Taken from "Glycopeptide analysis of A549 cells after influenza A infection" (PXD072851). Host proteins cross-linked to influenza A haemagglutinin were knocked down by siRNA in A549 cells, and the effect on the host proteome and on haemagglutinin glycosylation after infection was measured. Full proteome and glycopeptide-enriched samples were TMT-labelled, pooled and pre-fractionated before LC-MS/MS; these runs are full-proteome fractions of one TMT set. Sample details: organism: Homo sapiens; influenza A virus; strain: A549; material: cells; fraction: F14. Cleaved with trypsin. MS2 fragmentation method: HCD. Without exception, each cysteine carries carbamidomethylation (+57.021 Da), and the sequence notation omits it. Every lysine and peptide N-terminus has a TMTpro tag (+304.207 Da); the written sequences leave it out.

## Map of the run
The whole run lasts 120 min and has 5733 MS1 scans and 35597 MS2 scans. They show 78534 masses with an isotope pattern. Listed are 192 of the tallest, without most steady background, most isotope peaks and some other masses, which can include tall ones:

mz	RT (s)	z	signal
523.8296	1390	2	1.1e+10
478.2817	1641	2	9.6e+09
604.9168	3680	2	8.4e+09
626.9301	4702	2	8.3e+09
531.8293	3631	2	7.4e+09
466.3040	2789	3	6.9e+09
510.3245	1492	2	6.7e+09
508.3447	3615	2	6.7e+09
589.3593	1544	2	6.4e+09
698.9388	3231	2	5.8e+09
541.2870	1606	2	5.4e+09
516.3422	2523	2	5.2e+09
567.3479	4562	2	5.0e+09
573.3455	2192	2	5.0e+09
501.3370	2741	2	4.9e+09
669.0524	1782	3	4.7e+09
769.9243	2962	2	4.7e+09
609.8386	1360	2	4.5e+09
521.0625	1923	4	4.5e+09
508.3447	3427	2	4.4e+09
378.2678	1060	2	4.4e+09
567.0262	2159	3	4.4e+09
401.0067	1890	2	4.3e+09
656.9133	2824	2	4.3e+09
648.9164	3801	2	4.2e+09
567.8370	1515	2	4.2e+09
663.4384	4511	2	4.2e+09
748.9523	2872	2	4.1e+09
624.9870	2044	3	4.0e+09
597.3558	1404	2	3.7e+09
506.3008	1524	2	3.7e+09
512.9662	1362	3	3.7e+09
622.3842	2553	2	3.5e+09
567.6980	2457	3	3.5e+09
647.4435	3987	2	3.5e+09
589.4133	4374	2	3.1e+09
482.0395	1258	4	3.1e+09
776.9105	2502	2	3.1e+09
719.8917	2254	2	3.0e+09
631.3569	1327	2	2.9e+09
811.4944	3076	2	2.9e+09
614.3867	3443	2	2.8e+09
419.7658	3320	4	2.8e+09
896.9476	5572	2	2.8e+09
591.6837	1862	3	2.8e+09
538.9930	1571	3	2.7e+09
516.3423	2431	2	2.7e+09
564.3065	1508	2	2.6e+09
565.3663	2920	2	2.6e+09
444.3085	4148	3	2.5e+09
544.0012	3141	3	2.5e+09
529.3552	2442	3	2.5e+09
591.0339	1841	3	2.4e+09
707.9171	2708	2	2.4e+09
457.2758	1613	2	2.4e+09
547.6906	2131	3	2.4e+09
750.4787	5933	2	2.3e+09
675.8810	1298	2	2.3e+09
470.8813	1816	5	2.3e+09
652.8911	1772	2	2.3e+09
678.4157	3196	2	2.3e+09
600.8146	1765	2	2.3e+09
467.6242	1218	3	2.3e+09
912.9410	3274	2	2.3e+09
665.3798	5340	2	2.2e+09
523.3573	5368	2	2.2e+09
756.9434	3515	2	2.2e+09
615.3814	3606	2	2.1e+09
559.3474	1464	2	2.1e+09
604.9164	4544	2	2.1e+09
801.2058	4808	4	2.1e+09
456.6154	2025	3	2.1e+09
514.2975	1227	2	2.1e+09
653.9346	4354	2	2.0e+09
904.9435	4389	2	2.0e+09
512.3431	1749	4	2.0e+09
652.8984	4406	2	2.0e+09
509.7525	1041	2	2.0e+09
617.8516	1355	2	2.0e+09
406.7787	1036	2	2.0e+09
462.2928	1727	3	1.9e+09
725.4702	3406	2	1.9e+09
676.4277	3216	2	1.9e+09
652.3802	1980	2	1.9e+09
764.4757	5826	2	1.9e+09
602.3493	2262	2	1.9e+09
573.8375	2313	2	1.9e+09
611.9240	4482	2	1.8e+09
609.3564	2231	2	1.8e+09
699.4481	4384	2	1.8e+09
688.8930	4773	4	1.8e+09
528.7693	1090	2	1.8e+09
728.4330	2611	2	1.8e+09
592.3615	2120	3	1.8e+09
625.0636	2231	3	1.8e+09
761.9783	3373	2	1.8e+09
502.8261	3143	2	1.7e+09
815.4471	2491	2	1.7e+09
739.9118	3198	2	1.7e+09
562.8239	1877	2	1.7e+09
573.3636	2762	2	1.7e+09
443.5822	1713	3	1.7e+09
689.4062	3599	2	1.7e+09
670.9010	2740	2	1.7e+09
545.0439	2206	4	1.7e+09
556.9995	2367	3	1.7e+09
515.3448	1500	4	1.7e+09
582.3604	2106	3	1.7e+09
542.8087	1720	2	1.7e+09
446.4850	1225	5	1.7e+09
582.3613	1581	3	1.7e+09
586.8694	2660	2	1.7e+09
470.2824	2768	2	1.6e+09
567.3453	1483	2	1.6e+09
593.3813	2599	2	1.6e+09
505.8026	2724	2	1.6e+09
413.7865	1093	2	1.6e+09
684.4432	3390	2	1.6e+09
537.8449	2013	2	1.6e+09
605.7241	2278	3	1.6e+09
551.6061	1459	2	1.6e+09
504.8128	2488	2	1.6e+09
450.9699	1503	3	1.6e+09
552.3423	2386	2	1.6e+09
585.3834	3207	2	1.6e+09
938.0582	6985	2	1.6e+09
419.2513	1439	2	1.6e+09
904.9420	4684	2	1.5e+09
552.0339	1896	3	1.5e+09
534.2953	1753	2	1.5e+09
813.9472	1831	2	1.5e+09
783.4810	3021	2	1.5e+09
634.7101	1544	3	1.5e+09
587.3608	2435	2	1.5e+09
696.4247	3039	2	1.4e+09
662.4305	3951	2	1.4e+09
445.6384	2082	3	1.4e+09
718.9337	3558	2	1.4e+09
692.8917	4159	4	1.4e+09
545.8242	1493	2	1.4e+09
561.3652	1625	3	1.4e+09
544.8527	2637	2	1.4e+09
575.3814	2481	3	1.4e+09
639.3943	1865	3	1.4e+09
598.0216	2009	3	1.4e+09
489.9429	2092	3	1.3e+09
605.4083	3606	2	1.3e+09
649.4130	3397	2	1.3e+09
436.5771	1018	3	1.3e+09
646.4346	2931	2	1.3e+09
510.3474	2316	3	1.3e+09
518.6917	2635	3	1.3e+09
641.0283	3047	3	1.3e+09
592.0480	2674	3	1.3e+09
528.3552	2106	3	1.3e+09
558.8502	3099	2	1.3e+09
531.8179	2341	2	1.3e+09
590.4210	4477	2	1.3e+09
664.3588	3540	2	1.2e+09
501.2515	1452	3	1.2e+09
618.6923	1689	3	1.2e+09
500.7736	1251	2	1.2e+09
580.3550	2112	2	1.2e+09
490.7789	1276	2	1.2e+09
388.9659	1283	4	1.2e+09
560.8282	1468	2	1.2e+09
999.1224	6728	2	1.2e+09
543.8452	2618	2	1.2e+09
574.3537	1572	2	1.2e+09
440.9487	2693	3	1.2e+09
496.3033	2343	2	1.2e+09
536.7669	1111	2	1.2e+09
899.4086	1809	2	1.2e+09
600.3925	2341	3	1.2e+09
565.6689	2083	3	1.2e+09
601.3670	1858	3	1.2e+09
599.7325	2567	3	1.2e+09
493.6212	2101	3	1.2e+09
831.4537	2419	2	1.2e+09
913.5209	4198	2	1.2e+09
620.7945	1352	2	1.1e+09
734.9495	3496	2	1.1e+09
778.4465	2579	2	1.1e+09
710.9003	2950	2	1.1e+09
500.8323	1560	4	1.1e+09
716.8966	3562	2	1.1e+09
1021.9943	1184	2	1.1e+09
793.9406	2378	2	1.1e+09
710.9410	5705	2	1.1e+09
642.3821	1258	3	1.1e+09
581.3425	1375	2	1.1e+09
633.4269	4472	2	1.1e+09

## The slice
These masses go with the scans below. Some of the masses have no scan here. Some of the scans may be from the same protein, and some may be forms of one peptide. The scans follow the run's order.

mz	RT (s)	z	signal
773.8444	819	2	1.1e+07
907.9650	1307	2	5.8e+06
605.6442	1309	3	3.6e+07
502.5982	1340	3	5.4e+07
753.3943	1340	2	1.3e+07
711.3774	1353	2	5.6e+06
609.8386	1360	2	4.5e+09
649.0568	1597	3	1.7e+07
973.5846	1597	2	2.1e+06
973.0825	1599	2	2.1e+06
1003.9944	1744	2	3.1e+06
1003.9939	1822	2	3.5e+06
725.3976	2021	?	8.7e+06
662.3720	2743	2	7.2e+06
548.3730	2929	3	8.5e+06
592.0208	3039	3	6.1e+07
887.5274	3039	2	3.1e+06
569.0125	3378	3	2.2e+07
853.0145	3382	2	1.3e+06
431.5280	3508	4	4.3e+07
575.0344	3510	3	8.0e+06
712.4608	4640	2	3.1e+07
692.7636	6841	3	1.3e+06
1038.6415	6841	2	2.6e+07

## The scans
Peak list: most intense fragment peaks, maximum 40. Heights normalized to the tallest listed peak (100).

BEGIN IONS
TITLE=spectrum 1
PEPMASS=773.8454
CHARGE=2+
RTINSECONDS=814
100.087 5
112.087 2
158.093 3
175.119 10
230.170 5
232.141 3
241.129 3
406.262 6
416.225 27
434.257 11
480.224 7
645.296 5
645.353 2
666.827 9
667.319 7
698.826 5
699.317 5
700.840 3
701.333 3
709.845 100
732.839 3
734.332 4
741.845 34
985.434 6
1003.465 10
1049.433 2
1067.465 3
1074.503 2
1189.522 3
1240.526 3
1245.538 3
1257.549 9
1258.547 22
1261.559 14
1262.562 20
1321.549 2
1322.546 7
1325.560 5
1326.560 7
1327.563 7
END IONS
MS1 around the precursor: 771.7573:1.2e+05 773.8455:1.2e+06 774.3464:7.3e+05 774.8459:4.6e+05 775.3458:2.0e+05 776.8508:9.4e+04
Ion assignments: 175.119 y(1)+ | 480.224 y(4)+ | 434.257 b(1)+ | 1067.465 b(6)+ | 158.093 y(1)-NH3+ | 416.225 y(4)-CH4SO+ | 645.296 y(6)-CH4SO+ | 645.353 b(3)-CH4SO+ | 1003.465 b(6)-CH4SO+ | 1049.433 b(6)-H2O+ | 1074.503 b(7)-CH4SO+ | 406.262 a(1)+ | 741.845 precursor-CH4SO++ | 112.087 Imm-R-NH3
Peptide candidates:
- EM(+15.99)QENDASM(+15.99)R (confidence 90%)

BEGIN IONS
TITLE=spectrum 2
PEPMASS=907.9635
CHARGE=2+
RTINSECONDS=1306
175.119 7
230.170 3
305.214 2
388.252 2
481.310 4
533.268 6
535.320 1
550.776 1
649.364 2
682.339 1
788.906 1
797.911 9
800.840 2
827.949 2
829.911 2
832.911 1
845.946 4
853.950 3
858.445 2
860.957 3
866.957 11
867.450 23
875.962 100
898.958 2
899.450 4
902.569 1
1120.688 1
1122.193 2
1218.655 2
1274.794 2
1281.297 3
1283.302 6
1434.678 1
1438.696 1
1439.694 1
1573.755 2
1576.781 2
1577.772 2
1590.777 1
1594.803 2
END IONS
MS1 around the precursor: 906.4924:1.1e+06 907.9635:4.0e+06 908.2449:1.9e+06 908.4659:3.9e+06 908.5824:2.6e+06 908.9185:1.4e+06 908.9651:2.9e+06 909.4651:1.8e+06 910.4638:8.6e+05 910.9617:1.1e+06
Ion assignments: 175.119 y(1)+ | 533.268 y(5)+ | 682.339 y(14)++ | 867.450 b(6)+ | 535.320 b(2)-CH4SO+ | 649.364 b(4)-CH4SO+ | 1218.655 b(10)-CH4SO+ | 875.962 precursor-CH4SO++ | 898.958 precursor-H2O++ | 899.450 precursor-NH3++ | 305.214 intact tag
Peptide candidates:
- M(+15.99)FGGPGTASRPSSSR (confidence 90%)

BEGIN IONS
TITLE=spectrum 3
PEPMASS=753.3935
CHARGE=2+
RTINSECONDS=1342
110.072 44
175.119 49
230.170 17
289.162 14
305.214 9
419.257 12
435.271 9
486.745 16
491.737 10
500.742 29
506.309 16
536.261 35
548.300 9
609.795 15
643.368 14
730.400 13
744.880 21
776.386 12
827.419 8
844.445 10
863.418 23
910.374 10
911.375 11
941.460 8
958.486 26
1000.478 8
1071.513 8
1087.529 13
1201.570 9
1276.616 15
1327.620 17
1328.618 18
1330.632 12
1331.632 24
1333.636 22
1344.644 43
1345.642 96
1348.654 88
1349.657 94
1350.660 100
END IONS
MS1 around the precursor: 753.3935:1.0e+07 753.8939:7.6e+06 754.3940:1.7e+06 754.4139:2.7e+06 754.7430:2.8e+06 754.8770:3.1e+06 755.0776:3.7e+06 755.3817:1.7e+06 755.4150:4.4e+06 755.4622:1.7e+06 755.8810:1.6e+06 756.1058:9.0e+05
Ion assignments: 175.119 y(1)+ | 435.271 y(3)+ | 506.309 y(4)+ | 643.368 y(5)+ | 730.400 y(6)+ | 844.445 y(7)+ | 958.486 y(8)+ | 1087.529 y(9)+ | 419.257 b(1)+ | 548.300 b(2)+ | 776.386 b(4)+ | 863.418 b(5)+ | 1000.478 b(6)+ | 500.742 b(6)++ | 1071.513 b(7)+ | 536.261 b(7)++ | 609.795 b(8)++ | 827.419 y(7)-NH3+ | 941.460 y(8)-NH3+ | 491.737 b(6)-H2O++ | 744.880 precursor-NH3++ | 110.072 Imm-H | 305.214 intact tag
Peptide candidates:
- NENNSHAFIR (confidence 99%)

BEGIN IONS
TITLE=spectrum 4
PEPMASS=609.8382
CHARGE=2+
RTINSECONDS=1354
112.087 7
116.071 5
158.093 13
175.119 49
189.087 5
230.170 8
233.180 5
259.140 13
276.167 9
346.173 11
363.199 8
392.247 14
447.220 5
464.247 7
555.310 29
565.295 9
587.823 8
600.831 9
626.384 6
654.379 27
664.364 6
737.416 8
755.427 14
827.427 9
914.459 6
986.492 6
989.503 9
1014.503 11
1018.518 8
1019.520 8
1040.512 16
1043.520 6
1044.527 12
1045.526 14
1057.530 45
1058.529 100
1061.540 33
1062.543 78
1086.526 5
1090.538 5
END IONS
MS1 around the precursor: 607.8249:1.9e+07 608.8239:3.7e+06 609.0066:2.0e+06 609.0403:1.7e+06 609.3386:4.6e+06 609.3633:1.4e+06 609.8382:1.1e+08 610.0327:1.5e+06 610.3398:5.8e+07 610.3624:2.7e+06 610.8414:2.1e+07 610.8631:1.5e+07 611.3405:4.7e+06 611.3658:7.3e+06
Ion assignments: 175.119 y(1)+ | 276.167 y(2)+ | 363.199 y(3)+ | 464.247 y(4)+ | 565.295 y(5)+ | 664.364 y(6)+ | 827.427 y(7)+ | 392.247 b(1)+ | 555.310 b(2)+ | 654.379 b(3)+ | 755.427 b(4)+ | 158.093 y(1)-NH3+ | 259.140 y(2)-NH3+ | 346.173 y(3)-NH3+ | 447.220 y(4)-NH3+ | 737.416 b(4)-H2O+ | 626.384 a(3)+ | 600.831 precursor-H2O++ | 112.087 Imm-R-NH3
Peptide candidates:
- SYVTTSTR (confidence 99%)

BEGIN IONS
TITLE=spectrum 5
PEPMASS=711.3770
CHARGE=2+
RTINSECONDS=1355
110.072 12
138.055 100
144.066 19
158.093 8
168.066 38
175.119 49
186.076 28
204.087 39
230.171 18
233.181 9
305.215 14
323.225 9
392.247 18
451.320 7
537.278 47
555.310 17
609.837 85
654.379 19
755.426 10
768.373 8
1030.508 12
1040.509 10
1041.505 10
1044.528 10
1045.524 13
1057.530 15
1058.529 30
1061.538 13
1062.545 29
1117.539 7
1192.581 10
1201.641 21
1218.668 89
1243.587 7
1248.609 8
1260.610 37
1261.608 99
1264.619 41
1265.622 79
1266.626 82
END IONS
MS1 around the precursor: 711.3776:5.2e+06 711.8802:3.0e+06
Ion assignments: 175.119 y(1)+ | 392.247 b(1)+ | 555.310 b(2)+ | 654.379 b(3)+ | 755.426 b(4)+ | 158.093 y(1)-NH3+ | 138.055 HexNAc fragment | 144.066 HexNAc fragment | 168.066 HexNAc-2H2O | 186.076 HexNAc-H2O | 204.087 HexNAc | 609.837 Y0++ | 1218.668 Y0+ | 305.215 intact tag
Peptide candidates:
- SYVTTSTR and O-linked sugar of composition HexNAc1 (+203.079 Da), position not fixed by the fragments (confidence 90%)

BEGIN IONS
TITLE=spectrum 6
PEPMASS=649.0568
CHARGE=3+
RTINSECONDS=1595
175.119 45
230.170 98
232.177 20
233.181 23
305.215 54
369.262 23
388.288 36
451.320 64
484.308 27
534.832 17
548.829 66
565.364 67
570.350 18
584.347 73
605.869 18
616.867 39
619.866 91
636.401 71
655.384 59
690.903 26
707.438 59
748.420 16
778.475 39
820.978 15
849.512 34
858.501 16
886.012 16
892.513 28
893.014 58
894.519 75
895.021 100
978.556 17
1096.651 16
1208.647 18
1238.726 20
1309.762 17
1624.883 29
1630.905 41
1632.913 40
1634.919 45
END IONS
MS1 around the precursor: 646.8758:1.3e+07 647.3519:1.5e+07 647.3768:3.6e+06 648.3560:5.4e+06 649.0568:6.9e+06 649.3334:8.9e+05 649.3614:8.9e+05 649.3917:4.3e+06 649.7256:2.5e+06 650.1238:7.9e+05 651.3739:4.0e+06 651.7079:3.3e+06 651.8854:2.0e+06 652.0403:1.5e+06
Ion assignments: 451.320 y(1)+ | 565.364 y(2)+ | 636.401 y(3)+ | 707.438 y(4)+ | 778.475 y(5)+ | 849.512 y(6)+ | 978.556 y(7)+ | 1208.647 y(9)+ | 369.262 b(1)++ | 484.308 b(3)++ | 1096.651 b(4)+ | 548.829 b(4)++ | 584.347 b(5)++ | 1238.726 b(6)+ | 619.866 b(6)++ | 1309.762 b(7)+ | 655.384 b(7)++ | 690.903 b(8)++ | 305.215 intact tag
Peptide candidates:
- KTEEAAAANK (confidence 99%)

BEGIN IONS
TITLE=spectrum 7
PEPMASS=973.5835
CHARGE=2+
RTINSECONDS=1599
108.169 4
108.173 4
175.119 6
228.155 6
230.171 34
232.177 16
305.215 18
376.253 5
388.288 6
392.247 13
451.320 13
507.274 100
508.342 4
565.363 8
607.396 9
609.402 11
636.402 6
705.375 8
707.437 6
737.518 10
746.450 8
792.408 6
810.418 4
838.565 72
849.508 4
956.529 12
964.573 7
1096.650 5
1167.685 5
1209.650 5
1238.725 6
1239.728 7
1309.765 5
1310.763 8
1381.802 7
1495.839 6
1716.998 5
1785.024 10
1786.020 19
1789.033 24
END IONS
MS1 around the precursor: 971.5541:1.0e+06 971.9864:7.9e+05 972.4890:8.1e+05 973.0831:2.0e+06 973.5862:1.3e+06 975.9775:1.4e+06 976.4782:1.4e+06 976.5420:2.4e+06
Ion assignments: 451.320 y(1)+ | 565.363 y(2)+ | 636.402 y(3)+ | 707.437 y(4)+ | 849.508 y(6)+ | 737.518 b(1)+ | 838.565 b(2)+ | 1096.650 b(4)+ | 1167.685 b(5)+ | 1238.725 b(6)+ | 1309.765 b(7)+ | 964.573 precursor-NH3++ | 305.215 intact tag | 1239.728 b(6)+ iso1 | 1310.763 b(7)+ iso1
Peptide candidates:
- KTEEAAAANK with an M+1 precursor (confidence 99%)

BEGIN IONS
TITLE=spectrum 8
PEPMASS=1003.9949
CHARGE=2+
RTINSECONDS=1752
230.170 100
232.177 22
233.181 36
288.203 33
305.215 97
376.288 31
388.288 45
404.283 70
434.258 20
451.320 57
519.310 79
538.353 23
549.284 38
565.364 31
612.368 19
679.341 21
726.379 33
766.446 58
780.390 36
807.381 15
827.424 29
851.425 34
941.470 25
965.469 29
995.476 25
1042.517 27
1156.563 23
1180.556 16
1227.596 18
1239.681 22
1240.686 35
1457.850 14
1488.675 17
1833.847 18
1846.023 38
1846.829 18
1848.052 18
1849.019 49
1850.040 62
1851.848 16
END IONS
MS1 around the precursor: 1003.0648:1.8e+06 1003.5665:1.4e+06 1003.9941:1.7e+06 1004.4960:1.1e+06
Ion assignments: 451.320 y(1)+ | 726.379 y(3)+ | 827.424 y(4)+ | 941.470 y(5)+ | 1042.517 y(6)+ | 1156.563 y(7)+ | 1227.596 y(8)+ | 1488.675 y(10)+ | 404.283 b(1)+ | 519.310 b(2)+ | 679.341 b(3)+ | 780.390 b(4)+ | 851.425 b(5)+ | 965.469 b(6)+ | 1180.556 b(8)+ | 376.288 a(1)+ | 995.476 precursor-NH3++ | 305.215 intact tag
Peptide candidates:
- VDCTANTNTCN(+0.98)K (confidence 98%)

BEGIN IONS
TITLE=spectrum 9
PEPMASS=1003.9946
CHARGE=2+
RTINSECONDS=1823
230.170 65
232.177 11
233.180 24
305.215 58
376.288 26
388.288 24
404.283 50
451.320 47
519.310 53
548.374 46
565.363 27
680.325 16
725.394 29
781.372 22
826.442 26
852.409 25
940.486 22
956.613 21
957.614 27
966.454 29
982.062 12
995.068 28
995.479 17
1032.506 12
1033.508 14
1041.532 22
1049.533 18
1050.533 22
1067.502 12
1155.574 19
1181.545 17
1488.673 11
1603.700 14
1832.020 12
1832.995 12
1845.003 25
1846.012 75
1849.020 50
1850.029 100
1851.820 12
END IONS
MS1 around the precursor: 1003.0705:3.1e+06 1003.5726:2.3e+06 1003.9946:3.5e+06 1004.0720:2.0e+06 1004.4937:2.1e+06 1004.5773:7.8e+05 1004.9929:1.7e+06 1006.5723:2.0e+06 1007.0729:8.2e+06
Ion assignments: no ion series assigned
Peptide candidates: not identified

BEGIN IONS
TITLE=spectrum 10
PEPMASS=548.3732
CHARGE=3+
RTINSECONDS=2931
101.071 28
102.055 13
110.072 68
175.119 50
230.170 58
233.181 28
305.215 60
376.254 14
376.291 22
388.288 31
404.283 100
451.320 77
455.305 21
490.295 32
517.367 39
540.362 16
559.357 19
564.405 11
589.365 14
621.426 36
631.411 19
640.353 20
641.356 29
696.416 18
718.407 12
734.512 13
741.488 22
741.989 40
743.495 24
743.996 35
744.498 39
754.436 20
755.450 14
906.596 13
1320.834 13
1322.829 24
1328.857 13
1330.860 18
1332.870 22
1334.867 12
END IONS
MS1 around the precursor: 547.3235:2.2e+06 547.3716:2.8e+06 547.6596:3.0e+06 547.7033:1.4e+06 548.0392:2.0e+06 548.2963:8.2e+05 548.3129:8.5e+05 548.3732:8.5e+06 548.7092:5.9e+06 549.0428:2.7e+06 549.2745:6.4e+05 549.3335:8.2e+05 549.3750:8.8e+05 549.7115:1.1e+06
Ion assignments: 451.320 y(1)+ | 564.405 y(2)+ | 621.426 y(3)+ | 734.512 y(4)+ | 906.596 y(6)+ | 455.305 b(3)++ | 540.362 b(5)++ | 305.215 intact tag
Peptide candidates:
- KTAIGIK (confidence 99%)
Another precursor seems to contribute: ANVELDHATLVR [z=3] - 175.119 y(1)+ | 490.295 b(2)+ | 559.357 y(5)+ | 589.365 b(3)+ | 696.416 y(6)+ | 718.407 b(4)+

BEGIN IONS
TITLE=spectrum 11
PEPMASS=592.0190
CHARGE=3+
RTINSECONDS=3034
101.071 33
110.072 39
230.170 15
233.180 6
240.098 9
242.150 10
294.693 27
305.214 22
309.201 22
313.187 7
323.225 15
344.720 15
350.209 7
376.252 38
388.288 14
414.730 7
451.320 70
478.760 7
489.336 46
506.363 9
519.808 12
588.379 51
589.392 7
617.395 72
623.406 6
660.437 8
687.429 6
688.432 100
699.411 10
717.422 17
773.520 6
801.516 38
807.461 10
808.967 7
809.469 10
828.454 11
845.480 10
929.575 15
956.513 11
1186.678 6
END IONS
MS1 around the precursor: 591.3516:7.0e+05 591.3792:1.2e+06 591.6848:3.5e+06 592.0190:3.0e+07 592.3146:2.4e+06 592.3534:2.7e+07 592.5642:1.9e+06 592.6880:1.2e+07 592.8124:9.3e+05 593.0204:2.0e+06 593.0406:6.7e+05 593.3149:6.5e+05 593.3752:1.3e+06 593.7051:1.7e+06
Ion assignments: 451.320 y(1)+ | 588.379 y(2)+ | 294.693 y(2)++ | 717.422 y(3)+ | 845.480 y(4)+ | 376.252 b(1)+ | 489.336 b(2)+ | 617.395 b(3)+ | 688.432 b(4)+ | 801.516 b(5)+ | 929.575 b(6)+ | 1186.678 b(8)+ | 699.411 y(3)-H2O+ | 350.209 y(3)-H2O++ | 828.454 y(4)-NH3+ | 414.730 y(4)-NH3++ | 956.513 y(5)-NH3+ | 478.760 y(5)-NH3++ | 660.437 a(4)+ | 773.520 a(5)+ | 242.150 LQ internal | 313.187 LQA internal | 101.071 Imm-Q | 110.072 Imm-H | 305.214 intact tag
Peptide candidates:
- ALQALQQEHK (confidence 99%)

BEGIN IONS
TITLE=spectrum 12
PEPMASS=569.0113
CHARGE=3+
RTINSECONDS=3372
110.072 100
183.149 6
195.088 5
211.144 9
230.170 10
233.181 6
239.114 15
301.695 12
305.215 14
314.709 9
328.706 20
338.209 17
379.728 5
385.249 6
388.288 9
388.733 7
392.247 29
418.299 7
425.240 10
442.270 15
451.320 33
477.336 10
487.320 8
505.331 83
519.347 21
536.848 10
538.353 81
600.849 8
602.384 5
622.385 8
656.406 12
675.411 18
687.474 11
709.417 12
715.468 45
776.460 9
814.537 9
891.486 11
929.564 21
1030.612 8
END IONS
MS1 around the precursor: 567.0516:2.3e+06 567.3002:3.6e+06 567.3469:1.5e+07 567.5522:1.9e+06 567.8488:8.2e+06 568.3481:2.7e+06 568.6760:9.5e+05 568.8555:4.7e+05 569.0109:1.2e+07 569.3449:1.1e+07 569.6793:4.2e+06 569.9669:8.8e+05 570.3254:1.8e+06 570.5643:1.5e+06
Ion assignments: 451.320 y(1)+ | 538.353 y(2)+ | 675.411 y(3)+ | 338.209 y(3)++ | 776.460 y(4)+ | 388.733 y(4)++ | 891.486 y(5)+ | 600.849 y(8)++ | 392.247 b(1)+ | 505.331 b(2)+ | 602.384 b(3)+ | 715.468 b(4)+ | 814.537 b(5)+ | 929.564 b(6)+ | 1030.612 b(7)+ | 379.728 y(4)-H2O++ | 487.320 b(2)-H2O+ | 477.336 a(2)+ | 687.474 a(4)+ | 183.149 LP-CO internal | 211.144 LP internal | 239.114 TH internal | 425.240 PLVD internal | 110.072 Imm-H | 305.215 intact tag
Peptide candidates:
- SLPLVDTHSK (confidence 99%)

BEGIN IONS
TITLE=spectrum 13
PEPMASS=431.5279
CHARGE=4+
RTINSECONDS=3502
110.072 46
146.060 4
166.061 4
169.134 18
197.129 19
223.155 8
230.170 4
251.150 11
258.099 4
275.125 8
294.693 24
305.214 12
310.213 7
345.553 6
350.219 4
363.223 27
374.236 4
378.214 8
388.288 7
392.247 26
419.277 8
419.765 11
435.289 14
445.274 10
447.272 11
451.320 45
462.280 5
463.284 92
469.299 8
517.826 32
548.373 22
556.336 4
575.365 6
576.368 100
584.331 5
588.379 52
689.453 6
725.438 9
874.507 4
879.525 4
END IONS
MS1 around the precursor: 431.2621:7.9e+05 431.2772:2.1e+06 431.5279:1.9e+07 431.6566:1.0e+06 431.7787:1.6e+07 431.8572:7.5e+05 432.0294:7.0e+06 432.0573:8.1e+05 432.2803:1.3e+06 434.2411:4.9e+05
Ion assignments: 451.320 y(1)+ | 588.379 y(2)+ | 294.693 y(2)++ | 725.438 y(3)+ | 363.223 y(3)++ | 419.765 y(4)++ | 469.299 y(5)++ | 517.826 y(6)++ | 345.553 y(6)+++ | 392.247 b(1)+ | 463.284 b(2)+ | 576.368 b(3)+ | 689.453 b(4)+ | 445.274 b(2)-H2O+ | 435.289 a(2)+ | 548.373 a(3)+ | 169.134 PV-CO internal | 197.129 PV internal | 223.155 LH-CO internal | 251.150 LH internal | 275.125 HH internal | 310.213 LPV internal | 350.219 VLH internal | 447.272 PVLH internal | 584.331 PVLHH internal | 110.072 Imm-H | 305.214 intact tag
Peptide candidates:
- SALLPVLHHK (confidence 99%)

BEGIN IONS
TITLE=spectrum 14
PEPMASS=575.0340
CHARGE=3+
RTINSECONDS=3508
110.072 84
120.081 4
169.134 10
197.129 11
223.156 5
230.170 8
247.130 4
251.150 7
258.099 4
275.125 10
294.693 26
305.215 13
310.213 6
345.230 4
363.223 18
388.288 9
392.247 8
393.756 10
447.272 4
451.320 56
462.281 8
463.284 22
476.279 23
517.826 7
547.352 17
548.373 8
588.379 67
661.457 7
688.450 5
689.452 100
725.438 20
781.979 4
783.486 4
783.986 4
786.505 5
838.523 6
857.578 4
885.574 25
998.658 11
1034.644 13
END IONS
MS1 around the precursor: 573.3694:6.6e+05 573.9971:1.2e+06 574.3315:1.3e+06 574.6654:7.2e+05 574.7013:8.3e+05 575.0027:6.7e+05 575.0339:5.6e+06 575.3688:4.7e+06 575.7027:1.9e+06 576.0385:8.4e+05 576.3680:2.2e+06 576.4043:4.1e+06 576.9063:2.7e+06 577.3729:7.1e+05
Same neutral mass as scan 13, at another charge and at about the same time. Shared peaks include scan 13's b(2)+, b(4)+, y(1)+, y(2)+, y(2)++, y(3)+, y(3)++ and y(6)++.
Ion assignments: 451.320 y(1)+ | 588.379 y(2)+ | 294.693 y(2)++ | 725.438 y(3)+ | 363.223 y(3)++ | 838.523 y(4)+ | 1034.644 y(6)+ | 517.826 y(6)++ | 392.247 b(1)+ | 463.284 b(2)+ | 689.452 b(4)+ | 786.505 b(5)+ | 885.574 b(6)+ | 998.658 b(7)+ | 548.373 a(3)+ | 661.457 a(4)+ | 857.578 a(6)+ | 169.134 PV-CO internal | 197.129 PV internal | 223.156 LH-CO internal | 247.130 HH-CO internal | 251.150 LH internal | 275.125 HH internal | 310.213 LPV internal | 447.272 PVLH internal | 110.072 Imm-H | 305.215 intact tag
Peptide candidates:
- SALLPVLHHK (confidence 99%)

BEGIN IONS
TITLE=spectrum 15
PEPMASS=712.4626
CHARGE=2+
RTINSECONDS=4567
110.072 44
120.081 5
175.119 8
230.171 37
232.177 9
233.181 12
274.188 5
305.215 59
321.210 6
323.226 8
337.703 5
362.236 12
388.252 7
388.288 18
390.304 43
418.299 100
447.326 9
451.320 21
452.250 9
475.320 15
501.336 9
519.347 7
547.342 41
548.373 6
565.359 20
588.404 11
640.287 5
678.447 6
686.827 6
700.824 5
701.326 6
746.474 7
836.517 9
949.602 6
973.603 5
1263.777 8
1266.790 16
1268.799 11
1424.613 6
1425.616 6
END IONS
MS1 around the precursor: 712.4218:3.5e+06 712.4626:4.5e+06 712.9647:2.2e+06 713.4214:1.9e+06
Ion assignments: 451.320 y(1)+ | 565.359 y(2)+ | 678.447 y(3)+ | 836.517 y(5)+ | 949.602 y(6)+ | 362.236 b(1)+ | 475.320 b(2)+ | 588.404 b(3)+ | 746.474 b(5)+ | 973.603 b(7)+ | 447.326 a(2)+ | 305.215 intact tag
Peptide candidates:
- GILGTLNK (confidence 99%)

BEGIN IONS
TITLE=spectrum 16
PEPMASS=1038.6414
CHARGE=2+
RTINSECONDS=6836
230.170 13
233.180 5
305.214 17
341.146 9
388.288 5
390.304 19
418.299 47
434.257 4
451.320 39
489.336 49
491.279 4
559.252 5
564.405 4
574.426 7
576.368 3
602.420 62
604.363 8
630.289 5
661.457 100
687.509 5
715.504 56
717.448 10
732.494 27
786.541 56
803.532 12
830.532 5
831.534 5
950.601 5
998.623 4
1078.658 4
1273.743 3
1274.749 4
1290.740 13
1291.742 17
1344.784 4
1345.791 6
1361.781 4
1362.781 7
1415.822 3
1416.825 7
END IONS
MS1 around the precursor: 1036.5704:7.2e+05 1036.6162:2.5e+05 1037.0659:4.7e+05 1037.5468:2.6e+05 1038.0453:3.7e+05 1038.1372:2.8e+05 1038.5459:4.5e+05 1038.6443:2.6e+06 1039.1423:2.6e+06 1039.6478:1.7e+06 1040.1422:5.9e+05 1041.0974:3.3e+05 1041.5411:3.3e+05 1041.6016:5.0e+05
Ion assignments: 451.320 y(1)+ | 564.405 y(2)+ | 661.457 y(3)+ | 732.494 y(4)+ | 803.532 y(5)+ | 950.601 y(6)+ | 1078.658 y(7)+ | 1290.740 y(9)+ | 1361.781 y(10)+ | 418.299 b(1)+ | 489.336 b(2)+ | 602.420 b(3)+ | 715.504 b(4)+ | 786.541 b(5)+ | 998.623 b(7)+ | 1273.743 b(9)+ | 1344.784 b(10)+ | 1415.822 b(11)+ | 390.304 a(1)+ | 574.426 a(3)+ | 687.509 a(4)+ | 341.146 PDQ internal | 559.252 PDQFA internal | 630.289 PDQFAA internal | 305.214 intact tag | 1274.749 b(9)+ iso1 | 1291.742 y(9)+ iso1 | 1345.791 b(10)+ iso1
Peptide candidates:
- IALLAPDQFAAPLK (confidence 99%)

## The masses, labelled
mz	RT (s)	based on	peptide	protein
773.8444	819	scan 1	EM(+15.99)QENDASM(+15.99)R	UQCRC1
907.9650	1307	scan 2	M(+15.99)FGGPGTASRPSSSR	VIM
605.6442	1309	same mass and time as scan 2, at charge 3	M(+15.99)FGGPGTASRPSSSR	VIM
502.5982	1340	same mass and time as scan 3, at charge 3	NENNSHAFIR	PDS5B
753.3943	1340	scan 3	NENNSHAFIR	PDS5B
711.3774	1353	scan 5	SYVTTSTR, carrying O-linked sugar of composition HexNAc1 (+203.079 Da) at an undetermined site	VIM
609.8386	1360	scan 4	SYVTTSTR	VIM
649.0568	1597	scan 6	KTEEAAAANK	KIF4A (or a close relative)
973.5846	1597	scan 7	KTEEAAAANK with an M+1 precursor	KIF4A (or a close relative)
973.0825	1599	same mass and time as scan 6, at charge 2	KTEEAAAANK	KIF4A (or a close relative)
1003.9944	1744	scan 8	VDCTANTNTCN(+0.98)K	PDIA3
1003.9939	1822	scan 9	no label	-
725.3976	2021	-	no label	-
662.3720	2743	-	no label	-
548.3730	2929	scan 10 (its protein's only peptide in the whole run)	KTAIGIK	TRIQK (rests on one peptide)
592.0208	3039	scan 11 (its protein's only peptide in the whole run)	ALQALQQEHK	VPS25 (rests on one peptide)
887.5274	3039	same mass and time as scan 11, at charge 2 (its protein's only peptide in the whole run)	ALQALQQEHK	VPS25 (rests on one peptide)
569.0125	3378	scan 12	SLPLVDTHSK	VIM
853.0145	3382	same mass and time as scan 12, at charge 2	SLPLVDTHSK	VIM
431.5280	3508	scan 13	SALLPVLHHK	PDS5B
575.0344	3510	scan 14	SALLPVLHHK	PDS5B
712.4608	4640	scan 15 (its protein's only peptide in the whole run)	GILGTLNK	SHTN1 (rests on one peptide)
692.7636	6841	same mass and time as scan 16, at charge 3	IALLAPDQFAAPLK	PDS5B
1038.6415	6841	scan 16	IALLAPDQFAAPLK	PDS5B

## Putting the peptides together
- Scans 2, 4, 5 and 12: 3 peptides of Vimentin (VIM, P08670). These scans cover residues 14-36 and 430-439 of its 466 residues.
- Scans 3, 13, 14 and 16: 3 peptides of Sister chromatid cohesion protein PDS5 homolog B (PDS5B, Q9NTI5). These scans cover residues 708-717, 773-786 and 1032-1041 of its 1447 residues.